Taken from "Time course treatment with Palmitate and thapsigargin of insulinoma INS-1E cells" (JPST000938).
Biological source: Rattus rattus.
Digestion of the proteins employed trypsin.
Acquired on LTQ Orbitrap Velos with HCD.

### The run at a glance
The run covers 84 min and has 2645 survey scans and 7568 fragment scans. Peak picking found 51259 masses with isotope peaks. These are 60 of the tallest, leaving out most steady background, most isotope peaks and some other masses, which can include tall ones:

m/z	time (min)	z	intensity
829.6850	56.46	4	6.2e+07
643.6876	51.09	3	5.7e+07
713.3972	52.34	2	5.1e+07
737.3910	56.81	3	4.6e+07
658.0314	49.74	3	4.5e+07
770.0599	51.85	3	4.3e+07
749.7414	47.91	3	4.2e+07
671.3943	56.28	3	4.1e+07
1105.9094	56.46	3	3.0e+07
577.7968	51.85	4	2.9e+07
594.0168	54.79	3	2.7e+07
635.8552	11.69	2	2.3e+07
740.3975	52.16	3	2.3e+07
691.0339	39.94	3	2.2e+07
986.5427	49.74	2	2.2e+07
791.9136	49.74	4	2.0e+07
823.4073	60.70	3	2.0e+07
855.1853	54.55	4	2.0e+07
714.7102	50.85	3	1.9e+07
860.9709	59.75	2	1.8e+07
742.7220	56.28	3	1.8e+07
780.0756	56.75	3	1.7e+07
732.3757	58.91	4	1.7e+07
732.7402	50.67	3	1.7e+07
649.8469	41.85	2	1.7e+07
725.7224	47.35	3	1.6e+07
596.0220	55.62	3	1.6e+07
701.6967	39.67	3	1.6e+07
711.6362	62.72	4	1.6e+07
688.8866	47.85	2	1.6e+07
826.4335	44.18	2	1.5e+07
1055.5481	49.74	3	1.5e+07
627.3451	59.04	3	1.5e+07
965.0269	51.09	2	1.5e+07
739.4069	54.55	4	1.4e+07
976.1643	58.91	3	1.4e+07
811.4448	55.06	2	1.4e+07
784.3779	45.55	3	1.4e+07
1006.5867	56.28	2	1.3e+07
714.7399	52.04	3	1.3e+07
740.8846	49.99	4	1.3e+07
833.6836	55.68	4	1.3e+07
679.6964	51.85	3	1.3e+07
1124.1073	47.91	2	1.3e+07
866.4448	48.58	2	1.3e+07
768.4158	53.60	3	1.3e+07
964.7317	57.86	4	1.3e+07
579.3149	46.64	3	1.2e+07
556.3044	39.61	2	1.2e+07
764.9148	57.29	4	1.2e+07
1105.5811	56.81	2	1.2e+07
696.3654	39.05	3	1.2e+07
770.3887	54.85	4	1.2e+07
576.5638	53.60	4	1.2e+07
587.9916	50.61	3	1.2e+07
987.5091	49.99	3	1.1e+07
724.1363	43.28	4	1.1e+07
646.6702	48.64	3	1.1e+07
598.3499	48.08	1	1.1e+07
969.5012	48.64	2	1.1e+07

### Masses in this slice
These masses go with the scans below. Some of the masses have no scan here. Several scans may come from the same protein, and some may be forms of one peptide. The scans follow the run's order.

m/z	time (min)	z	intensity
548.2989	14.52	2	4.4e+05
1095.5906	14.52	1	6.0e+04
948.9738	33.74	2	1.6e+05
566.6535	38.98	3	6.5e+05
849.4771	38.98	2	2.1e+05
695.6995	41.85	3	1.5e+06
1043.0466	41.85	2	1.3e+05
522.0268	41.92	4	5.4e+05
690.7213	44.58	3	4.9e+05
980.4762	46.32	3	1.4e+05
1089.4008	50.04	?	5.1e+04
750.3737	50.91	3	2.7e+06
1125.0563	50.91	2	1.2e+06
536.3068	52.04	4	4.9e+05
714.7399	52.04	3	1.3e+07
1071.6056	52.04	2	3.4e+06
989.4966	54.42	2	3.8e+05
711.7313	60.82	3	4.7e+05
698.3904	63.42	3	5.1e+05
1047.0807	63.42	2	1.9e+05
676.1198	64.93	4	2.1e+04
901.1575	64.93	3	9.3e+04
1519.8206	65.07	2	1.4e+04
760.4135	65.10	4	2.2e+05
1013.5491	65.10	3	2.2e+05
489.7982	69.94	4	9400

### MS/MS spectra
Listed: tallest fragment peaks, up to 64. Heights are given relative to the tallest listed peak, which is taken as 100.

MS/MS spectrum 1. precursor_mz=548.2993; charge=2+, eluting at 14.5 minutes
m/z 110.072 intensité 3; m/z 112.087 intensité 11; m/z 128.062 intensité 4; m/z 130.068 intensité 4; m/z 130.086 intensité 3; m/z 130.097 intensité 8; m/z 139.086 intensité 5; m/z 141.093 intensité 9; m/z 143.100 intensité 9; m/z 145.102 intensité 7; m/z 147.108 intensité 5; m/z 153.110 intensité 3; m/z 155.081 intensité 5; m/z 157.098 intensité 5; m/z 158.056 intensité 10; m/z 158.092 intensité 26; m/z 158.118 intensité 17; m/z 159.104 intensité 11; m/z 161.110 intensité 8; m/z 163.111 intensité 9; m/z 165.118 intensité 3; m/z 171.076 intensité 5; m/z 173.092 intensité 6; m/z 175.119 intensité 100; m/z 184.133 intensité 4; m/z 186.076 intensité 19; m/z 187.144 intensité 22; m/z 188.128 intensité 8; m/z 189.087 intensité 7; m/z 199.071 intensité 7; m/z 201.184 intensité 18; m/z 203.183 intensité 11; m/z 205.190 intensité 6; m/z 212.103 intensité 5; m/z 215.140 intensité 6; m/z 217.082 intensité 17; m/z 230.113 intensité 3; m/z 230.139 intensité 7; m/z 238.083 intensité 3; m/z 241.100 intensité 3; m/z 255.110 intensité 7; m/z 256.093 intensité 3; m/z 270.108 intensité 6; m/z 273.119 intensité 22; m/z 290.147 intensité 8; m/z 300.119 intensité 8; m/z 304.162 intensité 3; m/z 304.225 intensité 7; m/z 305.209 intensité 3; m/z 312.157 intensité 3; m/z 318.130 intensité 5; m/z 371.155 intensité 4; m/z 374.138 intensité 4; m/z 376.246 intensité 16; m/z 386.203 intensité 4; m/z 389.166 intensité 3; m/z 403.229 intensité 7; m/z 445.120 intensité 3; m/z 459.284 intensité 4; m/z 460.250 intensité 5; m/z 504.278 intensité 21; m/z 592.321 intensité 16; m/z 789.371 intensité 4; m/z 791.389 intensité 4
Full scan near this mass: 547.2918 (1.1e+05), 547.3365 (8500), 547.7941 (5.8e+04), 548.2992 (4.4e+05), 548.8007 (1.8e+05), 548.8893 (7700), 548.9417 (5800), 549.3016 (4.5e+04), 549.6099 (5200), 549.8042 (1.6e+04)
Suggested sequence: (itraq8)-ATDTLDR
Est. probability: 0.90
Also possible: none in contention
Interpreted peaks: 175.119 is y1, 290.147 is y2, 403.229 is y3, 504.278 is y4, 376.246 is b1, 592.321 is b3, 158.092 is y1-NH3, 273.119 is y2-NH3, 386.203 is y3-NH3, 459.284 is b2-H2O, 300.119 is TDT-H2O internal, 318.130 is TDT internal, 112.087 is imm(R-NH3), 305.209 is cleaved tag

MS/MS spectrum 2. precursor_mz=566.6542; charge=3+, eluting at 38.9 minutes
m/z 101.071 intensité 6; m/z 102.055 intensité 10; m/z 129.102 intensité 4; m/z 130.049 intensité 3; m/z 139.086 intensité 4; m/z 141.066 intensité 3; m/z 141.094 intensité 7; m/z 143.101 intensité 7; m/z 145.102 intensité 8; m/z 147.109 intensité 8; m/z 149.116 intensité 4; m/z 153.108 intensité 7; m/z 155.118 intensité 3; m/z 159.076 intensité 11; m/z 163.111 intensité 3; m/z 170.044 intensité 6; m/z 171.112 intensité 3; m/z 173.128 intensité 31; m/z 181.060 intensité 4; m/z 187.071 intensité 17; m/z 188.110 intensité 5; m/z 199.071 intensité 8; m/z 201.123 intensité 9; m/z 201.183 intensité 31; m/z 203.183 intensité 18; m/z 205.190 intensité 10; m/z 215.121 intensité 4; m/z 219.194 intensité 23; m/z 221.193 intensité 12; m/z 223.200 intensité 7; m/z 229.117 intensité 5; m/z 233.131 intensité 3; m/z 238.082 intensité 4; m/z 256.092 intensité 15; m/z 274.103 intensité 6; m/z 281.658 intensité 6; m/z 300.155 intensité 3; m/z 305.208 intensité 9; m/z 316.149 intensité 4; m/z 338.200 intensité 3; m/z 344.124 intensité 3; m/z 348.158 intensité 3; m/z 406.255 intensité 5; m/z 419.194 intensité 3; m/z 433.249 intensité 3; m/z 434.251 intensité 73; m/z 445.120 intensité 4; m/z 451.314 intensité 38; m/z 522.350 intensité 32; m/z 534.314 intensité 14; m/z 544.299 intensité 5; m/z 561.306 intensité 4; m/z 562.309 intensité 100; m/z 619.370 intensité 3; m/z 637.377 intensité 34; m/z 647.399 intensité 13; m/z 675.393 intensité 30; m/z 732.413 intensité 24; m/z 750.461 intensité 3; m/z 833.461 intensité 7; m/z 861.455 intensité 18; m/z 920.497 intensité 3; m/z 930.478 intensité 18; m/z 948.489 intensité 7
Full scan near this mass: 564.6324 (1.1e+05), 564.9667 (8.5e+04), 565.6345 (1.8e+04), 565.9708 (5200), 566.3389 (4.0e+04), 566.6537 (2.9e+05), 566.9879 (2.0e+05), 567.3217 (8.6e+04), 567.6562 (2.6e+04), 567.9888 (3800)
Suggested sequence: (itraq8)-EQLGESIDAK(itraq8)
Est. probability: 0.99
Also possible: none in contention
Interpreted peaks: 451.314 is y1, 522.350 is y2, 637.377 is y3, 750.461 is y4, 434.251 is b1, 562.309 is b2, 675.393 is b3, 732.413 is b4, 861.455 is b5, 948.489 is b6, 619.370 is y3-H2O, 544.299 is b2-H2O, 930.478 is b6-H2O, 406.255 is a1, 534.314 is a2, 647.399 is a3, 833.461 is a5, 920.497 is a6, 159.076 is GE-CO internal, 171.112 is LG internal, 173.128 is SI-CO internal, 187.071 is GE internal, 201.123 is SI internal, 229.117 is ID internal, 256.092 is GES-H2O internal, 274.103 is GES internal, 300.155 is LGE internal, 316.149 is SID internal, 101.071 is imm(Q), 102.055 is imm(E), 305.208 is cleaved tag

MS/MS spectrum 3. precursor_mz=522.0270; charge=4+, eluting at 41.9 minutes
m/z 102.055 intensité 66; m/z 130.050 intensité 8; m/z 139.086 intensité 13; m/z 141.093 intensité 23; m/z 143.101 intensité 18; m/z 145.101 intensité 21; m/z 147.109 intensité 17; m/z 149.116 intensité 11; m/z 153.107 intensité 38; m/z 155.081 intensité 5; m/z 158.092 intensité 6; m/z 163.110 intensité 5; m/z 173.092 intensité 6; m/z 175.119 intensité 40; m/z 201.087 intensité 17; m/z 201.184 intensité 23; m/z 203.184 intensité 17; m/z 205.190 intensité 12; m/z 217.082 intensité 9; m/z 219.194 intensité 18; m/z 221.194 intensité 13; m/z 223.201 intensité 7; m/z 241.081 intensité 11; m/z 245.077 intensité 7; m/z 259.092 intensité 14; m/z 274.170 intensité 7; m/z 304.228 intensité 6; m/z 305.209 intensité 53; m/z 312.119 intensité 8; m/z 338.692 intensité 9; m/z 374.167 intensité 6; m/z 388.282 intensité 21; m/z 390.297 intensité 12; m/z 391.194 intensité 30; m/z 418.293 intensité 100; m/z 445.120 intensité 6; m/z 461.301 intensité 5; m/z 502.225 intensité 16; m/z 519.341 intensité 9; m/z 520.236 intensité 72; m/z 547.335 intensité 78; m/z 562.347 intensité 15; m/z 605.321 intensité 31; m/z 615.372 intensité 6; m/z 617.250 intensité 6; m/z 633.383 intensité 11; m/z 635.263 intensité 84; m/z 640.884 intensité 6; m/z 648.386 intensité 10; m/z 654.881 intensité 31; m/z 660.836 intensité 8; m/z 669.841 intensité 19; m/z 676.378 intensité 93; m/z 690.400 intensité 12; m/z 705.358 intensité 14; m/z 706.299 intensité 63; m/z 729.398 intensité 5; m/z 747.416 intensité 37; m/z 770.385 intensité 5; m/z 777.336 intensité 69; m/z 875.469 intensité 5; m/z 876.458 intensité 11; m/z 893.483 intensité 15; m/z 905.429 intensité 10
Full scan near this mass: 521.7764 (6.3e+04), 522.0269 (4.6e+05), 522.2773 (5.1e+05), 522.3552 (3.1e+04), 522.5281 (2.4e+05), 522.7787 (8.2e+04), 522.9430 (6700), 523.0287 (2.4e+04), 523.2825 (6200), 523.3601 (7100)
Suggested sequence: (itraq8)-LEEAEK(itraq8)AADESER
Est. probability: 0.99
Also possible: none in contention
Interpreted peaks: 175.119 is y1, 391.194 is y3, 520.236 is y4, 635.263 is y5, 706.299 is y6, 777.336 is y7, 605.321 is y8++, 669.841 is y9++, 705.358 is y10++, 418.293 is b1, 547.335 is b2, 676.378 is b3, 747.416 is b4, 876.458 is b5, 654.881 is b6++, 690.400 is b7++, 158.092 is y1-NH3, 374.167 is y3-NH3, 502.225 is y4-H2O, 617.250 is y5-H2O, 660.836 is y9-H2O++, 729.398 is b4-H2O, 390.297 is a1, 519.341 is a2, 648.386 is a3, 173.092 is EA-CO internal, 201.087 is EA internal, 217.082 is ES internal, 241.081 is EE-H2O internal, 245.077 is DE internal, 259.092 is EE internal, 562.347 is EK(itraq8) internal, 615.372 is AEK(itraq8)-H2O internal, 633.383 is AEK(itraq8) internal, 102.055 is imm(E), 305.209 is cleaved tag

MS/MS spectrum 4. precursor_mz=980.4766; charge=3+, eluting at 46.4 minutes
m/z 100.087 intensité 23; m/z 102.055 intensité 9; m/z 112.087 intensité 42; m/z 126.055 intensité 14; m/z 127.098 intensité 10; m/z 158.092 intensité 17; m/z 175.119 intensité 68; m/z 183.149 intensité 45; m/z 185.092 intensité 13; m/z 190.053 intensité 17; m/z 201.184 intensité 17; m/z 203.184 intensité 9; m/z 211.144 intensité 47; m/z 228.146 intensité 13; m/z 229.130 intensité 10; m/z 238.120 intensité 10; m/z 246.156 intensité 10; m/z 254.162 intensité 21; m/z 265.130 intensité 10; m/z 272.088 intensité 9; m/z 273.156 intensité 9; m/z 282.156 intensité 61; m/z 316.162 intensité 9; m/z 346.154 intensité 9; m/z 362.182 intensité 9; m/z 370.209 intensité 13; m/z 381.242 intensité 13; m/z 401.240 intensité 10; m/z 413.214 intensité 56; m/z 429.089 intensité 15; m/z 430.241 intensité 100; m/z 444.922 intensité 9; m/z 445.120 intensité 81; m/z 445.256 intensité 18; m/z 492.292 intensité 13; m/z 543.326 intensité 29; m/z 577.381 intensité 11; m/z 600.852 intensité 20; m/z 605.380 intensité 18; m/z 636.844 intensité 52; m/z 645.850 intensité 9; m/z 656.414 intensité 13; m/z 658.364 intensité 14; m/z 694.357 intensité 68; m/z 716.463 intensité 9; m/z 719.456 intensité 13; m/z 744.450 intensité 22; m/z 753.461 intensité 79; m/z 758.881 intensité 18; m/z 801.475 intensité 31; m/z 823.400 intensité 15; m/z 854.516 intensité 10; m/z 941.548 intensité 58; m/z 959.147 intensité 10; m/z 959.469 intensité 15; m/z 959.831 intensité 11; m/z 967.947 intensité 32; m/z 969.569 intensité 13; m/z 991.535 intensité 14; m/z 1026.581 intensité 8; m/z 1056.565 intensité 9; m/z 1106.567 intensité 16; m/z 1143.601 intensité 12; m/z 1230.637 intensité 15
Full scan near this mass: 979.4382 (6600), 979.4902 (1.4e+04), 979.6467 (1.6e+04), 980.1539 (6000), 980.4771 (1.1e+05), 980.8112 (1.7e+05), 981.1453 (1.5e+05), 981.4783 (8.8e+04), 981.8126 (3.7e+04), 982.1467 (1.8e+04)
Suggested sequence: (ac)-M(ox)RPLLRGPAGNDDEESSDSTPLLPSAR
Est. probability: 0.99
Also possible: none in contention
Interpreted peaks: 175.119 is y1, 246.156 is y2, 430.241 is y4, 543.326 is y5, 656.414 is y6, 753.461 is y7, 854.516 is y8, 941.548 is y9, 1056.565 is y10, 1143.601 is y11, 1230.637 is y12, 190.053 is b1, 346.154 is b2, 158.092 is y1-NH3, 228.146 is y2-H2O, 229.130 is y2-NH3, 316.162 is y3-NH3, 413.214 is y4-NH3, 282.156 is b2-CH4SO, 492.292 is b4-CH4SO, 605.380 is b5-CH4SO, 959.147 is parent-CH4SO+++, 102.055 is imm(E), 112.087 is imm(R-NH3), 959.469 is parent-CH4SO+++ M+1

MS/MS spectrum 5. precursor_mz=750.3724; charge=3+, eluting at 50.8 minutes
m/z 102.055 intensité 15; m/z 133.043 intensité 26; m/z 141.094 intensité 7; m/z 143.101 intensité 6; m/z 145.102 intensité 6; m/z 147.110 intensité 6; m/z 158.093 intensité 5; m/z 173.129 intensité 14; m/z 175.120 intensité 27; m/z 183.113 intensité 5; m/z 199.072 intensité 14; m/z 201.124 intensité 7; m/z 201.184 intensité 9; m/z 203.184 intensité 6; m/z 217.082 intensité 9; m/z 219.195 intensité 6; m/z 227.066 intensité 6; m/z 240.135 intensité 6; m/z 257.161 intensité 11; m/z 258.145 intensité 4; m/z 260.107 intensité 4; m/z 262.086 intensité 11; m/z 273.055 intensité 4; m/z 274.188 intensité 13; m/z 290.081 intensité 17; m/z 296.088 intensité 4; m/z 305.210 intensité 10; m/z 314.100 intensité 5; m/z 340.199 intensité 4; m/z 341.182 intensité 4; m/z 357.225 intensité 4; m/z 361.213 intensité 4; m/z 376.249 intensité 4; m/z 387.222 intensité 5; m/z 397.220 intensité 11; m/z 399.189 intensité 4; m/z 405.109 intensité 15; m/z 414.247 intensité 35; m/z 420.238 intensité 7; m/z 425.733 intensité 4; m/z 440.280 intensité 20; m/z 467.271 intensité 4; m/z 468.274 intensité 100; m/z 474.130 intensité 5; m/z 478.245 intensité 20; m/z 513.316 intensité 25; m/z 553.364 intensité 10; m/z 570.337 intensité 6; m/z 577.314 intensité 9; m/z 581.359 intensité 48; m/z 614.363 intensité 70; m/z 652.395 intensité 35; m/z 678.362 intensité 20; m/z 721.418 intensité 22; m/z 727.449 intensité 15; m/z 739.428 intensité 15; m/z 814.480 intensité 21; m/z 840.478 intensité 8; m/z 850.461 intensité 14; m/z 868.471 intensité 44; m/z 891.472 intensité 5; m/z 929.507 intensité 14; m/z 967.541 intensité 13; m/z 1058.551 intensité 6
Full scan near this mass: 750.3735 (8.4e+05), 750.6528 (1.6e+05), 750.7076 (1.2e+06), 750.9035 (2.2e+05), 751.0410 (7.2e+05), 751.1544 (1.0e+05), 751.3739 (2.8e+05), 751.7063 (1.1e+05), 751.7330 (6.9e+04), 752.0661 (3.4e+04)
Suggested sequence: (itraq8)-YIASEVC(cam)EDSITVGM(ox)VR
Est. probability: 0.99
Also possible: none in contention
Interpreted peaks: 175.120 is y1, 274.188 is y2, 478.245 is y4, 577.314 is y5, 678.362 is y6, 468.274 is b1, 581.359 is b2, 652.395 is b3, 739.428 is b4, 868.471 is b5, 967.541 is b6, 158.093 is y1-NH3, 257.161 is y2-NH3, 357.225 is y3-CH4SO, 414.247 is y4-CH4SO, 513.316 is y5-CH4SO, 614.363 is y6-CH4SO, 727.449 is y7-CH4SO, 387.222 is y7-H2O++, 814.480 is y8-CH4SO, 929.507 is y9-CH4SO, 1058.551 is y10-CH4SO, 721.418 is b4-H2O, 850.461 is b5-H2O, 440.280 is a1, 553.364 is a2, 840.478 is a5, 173.129 is SI-CO internal, 183.113 is SI-H2O internal, 199.072 is SE-H2O internal, 201.124 is SI internal, 217.082 is SE internal, 240.135 is TVG-H2O internal, 258.145 is TVG internal, 260.107 is VC(cam) internal, 262.086 is C(cam)E-CO internal, 290.081 is C(cam)E internal, 405.109 is C(cam)ED internal, 102.055 is imm(E), 133.043 is imm(C(cam)), 305.210 is cleaved tag

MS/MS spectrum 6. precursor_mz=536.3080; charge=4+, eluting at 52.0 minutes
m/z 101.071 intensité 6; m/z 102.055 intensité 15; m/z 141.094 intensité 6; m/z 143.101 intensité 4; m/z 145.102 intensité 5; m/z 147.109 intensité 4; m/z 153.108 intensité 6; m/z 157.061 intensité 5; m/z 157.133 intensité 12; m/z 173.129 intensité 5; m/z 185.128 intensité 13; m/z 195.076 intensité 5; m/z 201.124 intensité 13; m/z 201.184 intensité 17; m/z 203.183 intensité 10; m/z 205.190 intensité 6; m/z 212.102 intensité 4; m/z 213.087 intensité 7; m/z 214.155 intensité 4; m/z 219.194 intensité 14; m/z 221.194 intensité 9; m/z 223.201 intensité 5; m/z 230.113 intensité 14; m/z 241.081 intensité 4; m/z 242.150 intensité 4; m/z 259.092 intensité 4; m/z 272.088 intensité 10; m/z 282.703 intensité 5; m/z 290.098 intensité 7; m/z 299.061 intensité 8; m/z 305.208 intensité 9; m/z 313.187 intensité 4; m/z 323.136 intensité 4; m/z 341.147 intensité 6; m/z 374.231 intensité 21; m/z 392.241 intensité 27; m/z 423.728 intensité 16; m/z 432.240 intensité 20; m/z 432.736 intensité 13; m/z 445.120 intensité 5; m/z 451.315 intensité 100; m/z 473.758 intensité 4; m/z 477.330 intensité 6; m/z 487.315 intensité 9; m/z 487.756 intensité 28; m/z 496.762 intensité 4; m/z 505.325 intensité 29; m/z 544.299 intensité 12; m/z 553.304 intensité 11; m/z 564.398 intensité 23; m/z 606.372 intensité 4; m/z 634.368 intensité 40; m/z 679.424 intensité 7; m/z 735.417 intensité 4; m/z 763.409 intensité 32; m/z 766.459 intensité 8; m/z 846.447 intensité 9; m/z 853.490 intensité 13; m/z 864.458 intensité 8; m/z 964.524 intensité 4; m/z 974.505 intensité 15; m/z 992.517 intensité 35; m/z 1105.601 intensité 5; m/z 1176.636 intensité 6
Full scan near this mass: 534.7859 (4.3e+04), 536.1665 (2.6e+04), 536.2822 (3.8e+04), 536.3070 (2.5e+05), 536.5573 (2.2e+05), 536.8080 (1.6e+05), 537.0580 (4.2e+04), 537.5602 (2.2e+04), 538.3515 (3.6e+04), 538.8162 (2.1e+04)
Suggested sequence: (itraq8)-SLEETQLALSSDLK(itraq8)
Est. probability: 0.99
Also possible: none in contention
Interpreted peaks: 451.315 is y1, 564.398 is y2, 282.703 is y2++, 679.424 is y3, 766.459 is y4, 853.490 is y5, 392.241 is b1, 505.325 is b2, 634.368 is b3, 763.409 is b4, 864.458 is b5, 992.517 is b6, 1105.601 is b7, 1176.636 is b8, 487.315 is b2-H2O, 846.447 is b5-H2O, 974.505 is b6-H2O, 477.330 is a2, 606.372 is a3, 735.417 is a4, 964.524 is a6, 157.133 is LA-CO internal, 173.129 is LS-CO internal, 185.128 is LA internal, 201.124 is LS internal, 212.102 is TQ-H2O internal, 214.155 is QL-CO internal, 230.113 is TQ internal, 241.081 is EE-H2O internal, 242.150 is QL internal, 259.092 is EE internal, 272.088 is SSD-H2O internal, 290.098 is SSD internal, 313.187 is QLA internal, 101.071 is imm(Q), 102.055 is imm(E), 305.208 is cleaved tag

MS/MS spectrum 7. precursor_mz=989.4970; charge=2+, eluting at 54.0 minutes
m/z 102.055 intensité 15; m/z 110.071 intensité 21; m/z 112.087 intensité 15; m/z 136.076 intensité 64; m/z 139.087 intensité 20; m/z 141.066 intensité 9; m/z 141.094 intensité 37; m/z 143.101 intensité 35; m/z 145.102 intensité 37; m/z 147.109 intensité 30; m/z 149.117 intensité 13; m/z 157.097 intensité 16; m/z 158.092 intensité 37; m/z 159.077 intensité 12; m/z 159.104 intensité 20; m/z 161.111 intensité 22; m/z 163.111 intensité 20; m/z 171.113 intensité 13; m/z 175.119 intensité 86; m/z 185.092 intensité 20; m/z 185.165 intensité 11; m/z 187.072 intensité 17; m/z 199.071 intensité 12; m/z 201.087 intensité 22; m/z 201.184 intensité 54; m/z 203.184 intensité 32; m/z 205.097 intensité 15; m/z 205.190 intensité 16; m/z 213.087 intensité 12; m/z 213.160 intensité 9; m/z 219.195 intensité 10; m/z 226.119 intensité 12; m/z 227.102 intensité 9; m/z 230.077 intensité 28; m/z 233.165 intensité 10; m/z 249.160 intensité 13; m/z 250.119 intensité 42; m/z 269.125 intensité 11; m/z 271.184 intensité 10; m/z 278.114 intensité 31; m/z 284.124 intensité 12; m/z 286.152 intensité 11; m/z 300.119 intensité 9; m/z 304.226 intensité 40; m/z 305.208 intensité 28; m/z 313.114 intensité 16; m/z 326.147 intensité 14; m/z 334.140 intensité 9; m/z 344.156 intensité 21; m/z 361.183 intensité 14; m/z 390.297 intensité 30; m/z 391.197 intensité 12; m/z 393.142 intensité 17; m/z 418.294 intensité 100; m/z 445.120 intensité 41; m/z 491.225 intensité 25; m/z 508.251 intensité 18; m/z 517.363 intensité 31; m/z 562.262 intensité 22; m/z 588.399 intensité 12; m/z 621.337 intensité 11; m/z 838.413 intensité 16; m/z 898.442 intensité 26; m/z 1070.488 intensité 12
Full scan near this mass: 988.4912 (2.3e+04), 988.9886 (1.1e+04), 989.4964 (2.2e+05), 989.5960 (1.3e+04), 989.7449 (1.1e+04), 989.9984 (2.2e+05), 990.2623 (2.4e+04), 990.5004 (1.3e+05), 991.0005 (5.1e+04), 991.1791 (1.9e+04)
Suggested sequence: (itraq8)-IVAETM(ox)DNYLFGER
Est. probability: 0.99
Also possible: none in contention
Interpreted peaks: 175.119 is y1, 361.183 is y3, 508.251 is y4, 621.337 is y5, 898.442 is y7, 418.294 is b1, 517.363 is b2, 588.399 is b3, 158.092 is y1-NH3, 286.152 is y2-H2O, 344.156 is y3-NH3, 491.225 is y4-NH3, 390.297 is a1, 334.140 is FGE internal, 391.197 is NYL internal, 393.142 is DNY internal, 102.055 is imm(E), 112.087 is imm(R-NH3), 136.076 is imm(Y), 305.208 is cleaved tag

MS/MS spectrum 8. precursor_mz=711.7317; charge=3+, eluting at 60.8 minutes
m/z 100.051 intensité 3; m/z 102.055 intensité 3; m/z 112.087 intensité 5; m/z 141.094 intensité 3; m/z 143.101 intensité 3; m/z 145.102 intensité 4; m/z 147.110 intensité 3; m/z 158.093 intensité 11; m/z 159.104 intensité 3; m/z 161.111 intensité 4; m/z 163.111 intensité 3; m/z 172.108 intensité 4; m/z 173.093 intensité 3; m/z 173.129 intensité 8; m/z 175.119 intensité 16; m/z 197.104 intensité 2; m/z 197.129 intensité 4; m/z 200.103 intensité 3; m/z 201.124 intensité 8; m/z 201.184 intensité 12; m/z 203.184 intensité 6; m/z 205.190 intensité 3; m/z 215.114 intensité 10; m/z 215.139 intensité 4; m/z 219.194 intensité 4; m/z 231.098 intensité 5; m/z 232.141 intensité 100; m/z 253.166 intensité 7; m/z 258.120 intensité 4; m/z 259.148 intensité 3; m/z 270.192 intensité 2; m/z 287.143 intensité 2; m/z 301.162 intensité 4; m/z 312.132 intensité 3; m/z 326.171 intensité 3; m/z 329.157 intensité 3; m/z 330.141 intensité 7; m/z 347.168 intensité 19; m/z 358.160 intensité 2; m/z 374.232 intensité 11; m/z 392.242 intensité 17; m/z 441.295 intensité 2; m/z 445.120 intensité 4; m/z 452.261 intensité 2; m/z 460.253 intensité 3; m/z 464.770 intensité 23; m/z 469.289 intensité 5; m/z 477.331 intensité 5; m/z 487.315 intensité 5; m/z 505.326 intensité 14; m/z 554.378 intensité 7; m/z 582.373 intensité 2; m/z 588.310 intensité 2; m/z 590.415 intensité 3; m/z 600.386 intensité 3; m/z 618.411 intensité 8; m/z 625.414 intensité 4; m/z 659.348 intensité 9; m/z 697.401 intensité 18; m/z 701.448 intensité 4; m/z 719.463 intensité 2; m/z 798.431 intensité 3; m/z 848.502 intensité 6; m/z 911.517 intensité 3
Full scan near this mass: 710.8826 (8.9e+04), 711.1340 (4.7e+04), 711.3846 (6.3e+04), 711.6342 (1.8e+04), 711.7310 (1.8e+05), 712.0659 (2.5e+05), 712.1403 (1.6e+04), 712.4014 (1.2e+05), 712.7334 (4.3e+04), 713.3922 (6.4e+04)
Suggested sequence: (itraq8)-SLLTEIEDLRAQIN(deam)GR
Est. probability: 0.99
Also possible: none in contention
Interpreted peaks: 175.119 is y1, 232.141 is y2, 347.168 is y3, 460.253 is y4, 588.310 is y5, 659.348 is y6, 464.770 is y8++, 392.242 is b1, 505.326 is b2, 618.411 is b3, 719.463 is b4, 848.502 is b5, 158.093 is y1-NH3, 215.114 is y2-NH3, 329.157 is y3-H2O, 330.141 is y3-NH3, 487.315 is b2-H2O, 701.448 is b4-H2O, 477.331 is a2, 590.415 is a3, 172.108 is AQ-CO internal, 197.129 is LT-H2O internal, 200.103 is AQ internal, 215.139 is LT internal, 231.098 is TE internal, 270.192 is LR internal, 358.160 is IED internal, 469.289 is LRAQ internal, 102.055 is imm(E), 112.087 is imm(R-NH3)

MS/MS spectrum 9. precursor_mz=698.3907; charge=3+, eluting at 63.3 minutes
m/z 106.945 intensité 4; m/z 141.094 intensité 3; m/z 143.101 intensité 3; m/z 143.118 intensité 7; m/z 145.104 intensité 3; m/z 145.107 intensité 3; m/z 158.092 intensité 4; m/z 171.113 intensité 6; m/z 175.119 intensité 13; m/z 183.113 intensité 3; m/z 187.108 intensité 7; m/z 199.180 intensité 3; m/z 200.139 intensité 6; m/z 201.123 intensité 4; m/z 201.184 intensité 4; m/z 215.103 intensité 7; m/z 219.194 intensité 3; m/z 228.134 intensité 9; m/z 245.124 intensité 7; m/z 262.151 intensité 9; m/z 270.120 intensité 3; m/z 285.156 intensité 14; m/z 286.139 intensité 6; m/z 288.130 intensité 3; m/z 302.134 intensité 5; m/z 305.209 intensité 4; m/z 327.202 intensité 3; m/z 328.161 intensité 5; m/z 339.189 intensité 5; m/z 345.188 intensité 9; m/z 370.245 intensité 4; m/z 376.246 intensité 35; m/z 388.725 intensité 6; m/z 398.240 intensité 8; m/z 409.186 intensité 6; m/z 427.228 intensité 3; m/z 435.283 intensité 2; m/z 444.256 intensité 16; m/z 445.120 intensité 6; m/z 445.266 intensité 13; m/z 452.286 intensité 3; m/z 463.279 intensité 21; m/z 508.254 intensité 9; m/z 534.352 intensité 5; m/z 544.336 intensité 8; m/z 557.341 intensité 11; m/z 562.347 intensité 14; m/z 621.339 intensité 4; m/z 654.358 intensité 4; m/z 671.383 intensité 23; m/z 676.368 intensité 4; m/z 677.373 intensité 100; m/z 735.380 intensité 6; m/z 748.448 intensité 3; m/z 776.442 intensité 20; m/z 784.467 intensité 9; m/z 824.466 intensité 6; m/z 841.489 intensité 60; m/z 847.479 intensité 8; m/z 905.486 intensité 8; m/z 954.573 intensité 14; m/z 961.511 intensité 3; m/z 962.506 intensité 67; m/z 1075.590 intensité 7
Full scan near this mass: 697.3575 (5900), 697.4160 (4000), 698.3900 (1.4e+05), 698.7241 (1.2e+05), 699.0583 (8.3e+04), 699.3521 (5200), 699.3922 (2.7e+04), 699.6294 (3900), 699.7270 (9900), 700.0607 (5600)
Suggested sequence: (itraq8)-ASVDVADLIGLNLVM(ox)SR
Est. probability: 0.99
Also possible: none in contention
Interpreted peaks: 175.119 is y1, 262.151 is y2, 409.186 is y3, 508.254 is y4, 621.339 is y5, 735.380 is y6, 905.486 is y8, 376.246 is b1, 463.279 is b2, 562.347 is b3, 677.373 is b4, 776.442 is b5, 847.479 is b6, 962.506 is b7, 1075.590 is b8, 158.092 is y1-NH3, 245.124 is y2-NH3, 345.188 is y3-CH4SO, 444.256 is y4-CH4SO, 557.341 is y5-CH4SO, 671.383 is y6-CH4SO, 784.467 is y7-CH4SO, 841.489 is y8-CH4SO, 954.573 is y9-CH4SO, 445.266 is b2-H2O, 544.336 is b3-H2O, 435.283 is a2, 534.352 is a3, 748.448 is a5, 143.118 is VA-CO internal, 171.113 is VA internal, 187.108 is SV internal, 200.139 is LN-CO internal, 215.103 is VD internal, 228.134 is LN internal, 285.156 is GLN internal, 286.139 is DVA internal, 302.134 is SVD internal, 327.202 is NLV internal, 398.240 is IGLN internal, 305.209 is cleaved tag

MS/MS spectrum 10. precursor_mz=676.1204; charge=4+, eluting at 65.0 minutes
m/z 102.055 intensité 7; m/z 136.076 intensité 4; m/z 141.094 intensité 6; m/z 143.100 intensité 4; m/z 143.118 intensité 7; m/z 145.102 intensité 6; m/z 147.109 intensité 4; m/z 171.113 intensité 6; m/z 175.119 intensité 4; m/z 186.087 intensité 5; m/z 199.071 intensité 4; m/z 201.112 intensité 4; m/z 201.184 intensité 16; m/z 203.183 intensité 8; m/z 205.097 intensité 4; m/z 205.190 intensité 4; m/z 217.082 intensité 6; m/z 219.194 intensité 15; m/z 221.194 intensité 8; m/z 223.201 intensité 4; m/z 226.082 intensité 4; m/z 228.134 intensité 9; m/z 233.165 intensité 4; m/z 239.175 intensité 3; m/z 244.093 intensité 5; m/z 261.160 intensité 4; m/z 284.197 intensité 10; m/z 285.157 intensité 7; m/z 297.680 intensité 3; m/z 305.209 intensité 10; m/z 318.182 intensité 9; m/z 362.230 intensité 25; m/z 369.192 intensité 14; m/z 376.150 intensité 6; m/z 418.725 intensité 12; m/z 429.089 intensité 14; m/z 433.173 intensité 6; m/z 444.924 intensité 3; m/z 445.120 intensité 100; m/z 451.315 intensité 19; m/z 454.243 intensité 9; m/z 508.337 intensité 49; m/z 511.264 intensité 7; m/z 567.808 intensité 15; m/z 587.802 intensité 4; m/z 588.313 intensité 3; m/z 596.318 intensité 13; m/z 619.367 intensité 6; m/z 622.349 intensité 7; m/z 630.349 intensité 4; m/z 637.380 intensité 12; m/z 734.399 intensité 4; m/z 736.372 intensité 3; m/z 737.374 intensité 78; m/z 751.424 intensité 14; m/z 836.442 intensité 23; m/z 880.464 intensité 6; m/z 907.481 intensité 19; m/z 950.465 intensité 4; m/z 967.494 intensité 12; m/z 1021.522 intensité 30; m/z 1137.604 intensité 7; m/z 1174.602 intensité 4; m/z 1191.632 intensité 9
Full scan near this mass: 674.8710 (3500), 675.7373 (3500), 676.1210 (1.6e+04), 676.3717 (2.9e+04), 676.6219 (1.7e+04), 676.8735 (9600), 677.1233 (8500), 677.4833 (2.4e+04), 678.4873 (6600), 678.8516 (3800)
Suggested sequence: (itraq8)-GPYDVANLGLLFGLSENEGK(itraq8)
Est. probability: 0.99
Also possible: none in contention
Interpreted peaks: 451.315 is y1, 508.337 is y2, 637.380 is y3, 751.424 is y4, 880.464 is y5, 967.494 is y6, 1137.604 is y8, 362.230 is b1, 622.349 is b3, 737.374 is b4, 836.442 is b5, 907.481 is b6, 1021.522 is b7, 1191.632 is b9, 619.367 is y3-H2O, 734.399 is y4-NH3, 950.465 is y6-NH3, 1174.602 is b9-NH3, 143.118 is VA-CO internal, 171.113 is VA internal, 186.087 is AN internal, 199.071 is SE-H2O internal, 205.097 is FG internal, 217.082 is SE internal, 226.082 is EN-H2O internal, 228.134 is NL internal, 233.165 is LF-CO internal, 244.093 is EN internal, 261.160 is LF internal, 284.197 is LGL internal, 285.157 is VAN internal, 318.182 is LFG internal, 376.150 is PYD internal, 102.055 is imm(E), 136.076 is imm(Y), 305.209 is cleaved tag

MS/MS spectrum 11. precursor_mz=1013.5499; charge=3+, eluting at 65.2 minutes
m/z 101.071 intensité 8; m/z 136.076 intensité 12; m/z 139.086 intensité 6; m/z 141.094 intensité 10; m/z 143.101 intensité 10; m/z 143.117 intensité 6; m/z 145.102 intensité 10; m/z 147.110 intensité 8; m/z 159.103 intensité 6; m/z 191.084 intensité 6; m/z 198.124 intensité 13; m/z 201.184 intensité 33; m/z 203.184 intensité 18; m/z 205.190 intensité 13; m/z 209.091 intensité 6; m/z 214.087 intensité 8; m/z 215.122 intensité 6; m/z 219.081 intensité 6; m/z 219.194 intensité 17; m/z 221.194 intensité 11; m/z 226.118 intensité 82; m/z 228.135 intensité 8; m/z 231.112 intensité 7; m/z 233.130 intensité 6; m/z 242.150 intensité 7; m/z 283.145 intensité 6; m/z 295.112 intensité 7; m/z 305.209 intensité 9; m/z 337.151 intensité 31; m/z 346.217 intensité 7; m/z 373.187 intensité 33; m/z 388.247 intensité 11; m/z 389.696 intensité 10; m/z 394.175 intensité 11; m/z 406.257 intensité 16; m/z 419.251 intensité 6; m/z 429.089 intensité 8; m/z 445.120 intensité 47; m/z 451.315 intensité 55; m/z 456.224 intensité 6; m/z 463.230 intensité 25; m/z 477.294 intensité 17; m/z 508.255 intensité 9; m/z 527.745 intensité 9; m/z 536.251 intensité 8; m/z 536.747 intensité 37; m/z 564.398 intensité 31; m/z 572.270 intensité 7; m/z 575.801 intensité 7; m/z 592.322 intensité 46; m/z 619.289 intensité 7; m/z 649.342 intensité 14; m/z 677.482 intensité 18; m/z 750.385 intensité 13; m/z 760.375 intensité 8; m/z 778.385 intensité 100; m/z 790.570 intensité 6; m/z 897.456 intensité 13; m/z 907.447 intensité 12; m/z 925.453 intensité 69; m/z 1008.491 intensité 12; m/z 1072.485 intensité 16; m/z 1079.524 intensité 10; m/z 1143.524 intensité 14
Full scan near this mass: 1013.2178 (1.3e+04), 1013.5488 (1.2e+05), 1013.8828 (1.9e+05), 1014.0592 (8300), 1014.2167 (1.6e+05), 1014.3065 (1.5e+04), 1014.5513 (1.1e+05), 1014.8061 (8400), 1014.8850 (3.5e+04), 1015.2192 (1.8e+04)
Suggested sequence: (itraq8)-TADGEFM(ox)AVGAIEPQFYTLLLK(itraq8)
Est. probability: 0.99
Also possible: none in contention
Interpreted peaks: 451.315 is y1, 564.398 is y2, 677.482 is y3, 790.570 is y4, 406.257 is b1, 477.294 is b2, 592.322 is b3, 649.342 is b4, 778.385 is b5, 925.453 is b6, 1072.485 is b7, 1143.524 is b8, 760.375 is b5-H2O, 907.447 is b6-H2O, 1008.491 is b7-CH4SO, 1079.524 is b8-CH4SO, 750.385 is a5, 897.456 is a6, 228.135 is AVG internal, 242.150 is GAI internal, 373.187 is PQF internal, 536.251 is PQFY internal, 101.071 is imm(Q), 136.076 is imm(Y), 305.209 is cleaved tag

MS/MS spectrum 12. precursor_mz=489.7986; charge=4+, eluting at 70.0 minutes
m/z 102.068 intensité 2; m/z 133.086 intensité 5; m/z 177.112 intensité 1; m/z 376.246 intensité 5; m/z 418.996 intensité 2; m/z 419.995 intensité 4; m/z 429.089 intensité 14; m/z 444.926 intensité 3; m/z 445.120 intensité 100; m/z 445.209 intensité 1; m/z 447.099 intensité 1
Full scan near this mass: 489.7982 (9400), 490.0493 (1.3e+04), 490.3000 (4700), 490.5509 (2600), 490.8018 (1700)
Suggested sequence: not identified

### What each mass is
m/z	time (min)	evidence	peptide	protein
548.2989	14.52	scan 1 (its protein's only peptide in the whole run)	(itraq8)-ATDTLDR	Gfm2 (rests on one peptide)
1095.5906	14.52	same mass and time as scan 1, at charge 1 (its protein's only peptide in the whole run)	(itraq8)-ATDTLDR	Gfm2 (rests on one peptide)
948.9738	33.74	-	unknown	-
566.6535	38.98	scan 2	(itraq8)-EQLGESIDAK(itraq8)	Ddx21
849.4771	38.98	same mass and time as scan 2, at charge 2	(itraq8)-EQLGESIDAK(itraq8)	Ddx21
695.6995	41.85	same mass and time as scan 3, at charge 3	(itraq8)-LEEAEK(itraq8)AADESER	Tpm4 (or a close relative)
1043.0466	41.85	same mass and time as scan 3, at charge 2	(itraq8)-LEEAEK(itraq8)AADESER	Tpm4 (or a close relative)
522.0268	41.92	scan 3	(itraq8)-LEEAEK(itraq8)AADESER	Tpm4 (or a close relative)
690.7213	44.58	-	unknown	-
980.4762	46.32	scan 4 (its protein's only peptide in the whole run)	(ac)-M(ox)RPLLRGPAGNDDEESSDSTPLLPSAR	Slc17a5 (rests on one peptide)
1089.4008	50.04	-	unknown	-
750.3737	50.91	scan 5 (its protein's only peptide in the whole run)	(itraq8)-YIASEVC(cam)EDSITVGM(ox)VR	Dnmt3a (rests on one peptide)
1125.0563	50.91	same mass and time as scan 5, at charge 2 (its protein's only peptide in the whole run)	(itraq8)-YIASEVC(cam)EDSITVGM(ox)VR	Dnmt3a (rests on one peptide)
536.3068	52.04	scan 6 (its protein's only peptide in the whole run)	(itraq8)-SLEETQLALSSDLK(itraq8)	Ckap4 (rests on one peptide)
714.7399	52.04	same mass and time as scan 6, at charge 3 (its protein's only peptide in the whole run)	(itraq8)-SLEETQLALSSDLK(itraq8)	Ckap4 (rests on one peptide)
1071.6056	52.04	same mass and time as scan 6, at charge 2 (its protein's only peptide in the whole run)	(itraq8)-SLEETQLALSSDLK(itraq8)	Ckap4 (rests on one peptide)
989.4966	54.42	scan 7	(itraq8)-IVAETM(ox)DNYLFGER	Nifk
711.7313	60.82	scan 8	(itraq8)-SLLTEIEDLRAQIN(deam)GR	Akap9
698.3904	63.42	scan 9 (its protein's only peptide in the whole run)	(itraq8)-ASVDVADLIGLNLVM(ox)SR	Tmem147 (rests on one peptide)
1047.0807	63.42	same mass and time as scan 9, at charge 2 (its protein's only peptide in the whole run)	(itraq8)-ASVDVADLIGLNLVM(ox)SR	Tmem147 (rests on one peptide)
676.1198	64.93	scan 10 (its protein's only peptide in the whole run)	(itraq8)-GPYDVANLGLLFGLSENEGK(itraq8)	Rpp30 (rests on one peptide)
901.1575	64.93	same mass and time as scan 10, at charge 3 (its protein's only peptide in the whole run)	(itraq8)-GPYDVANLGLLFGLSENEGK(itraq8)	Rpp30 (rests on one peptide)
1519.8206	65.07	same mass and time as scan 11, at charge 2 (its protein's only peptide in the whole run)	(itraq8)-TADGEFM(ox)AVGAIEPQFYTLLLK(itraq8)	Amacr (rests on one peptide)
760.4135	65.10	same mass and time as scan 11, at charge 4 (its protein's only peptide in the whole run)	(itraq8)-TADGEFM(ox)AVGAIEPQFYTLLLK(itraq8)	Amacr (rests on one peptide)
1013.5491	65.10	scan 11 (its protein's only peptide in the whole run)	(itraq8)-TADGEFM(ox)AVGAIEPQFYTLLLK(itraq8)	Amacr (rests on one peptide)
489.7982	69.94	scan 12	unknown	-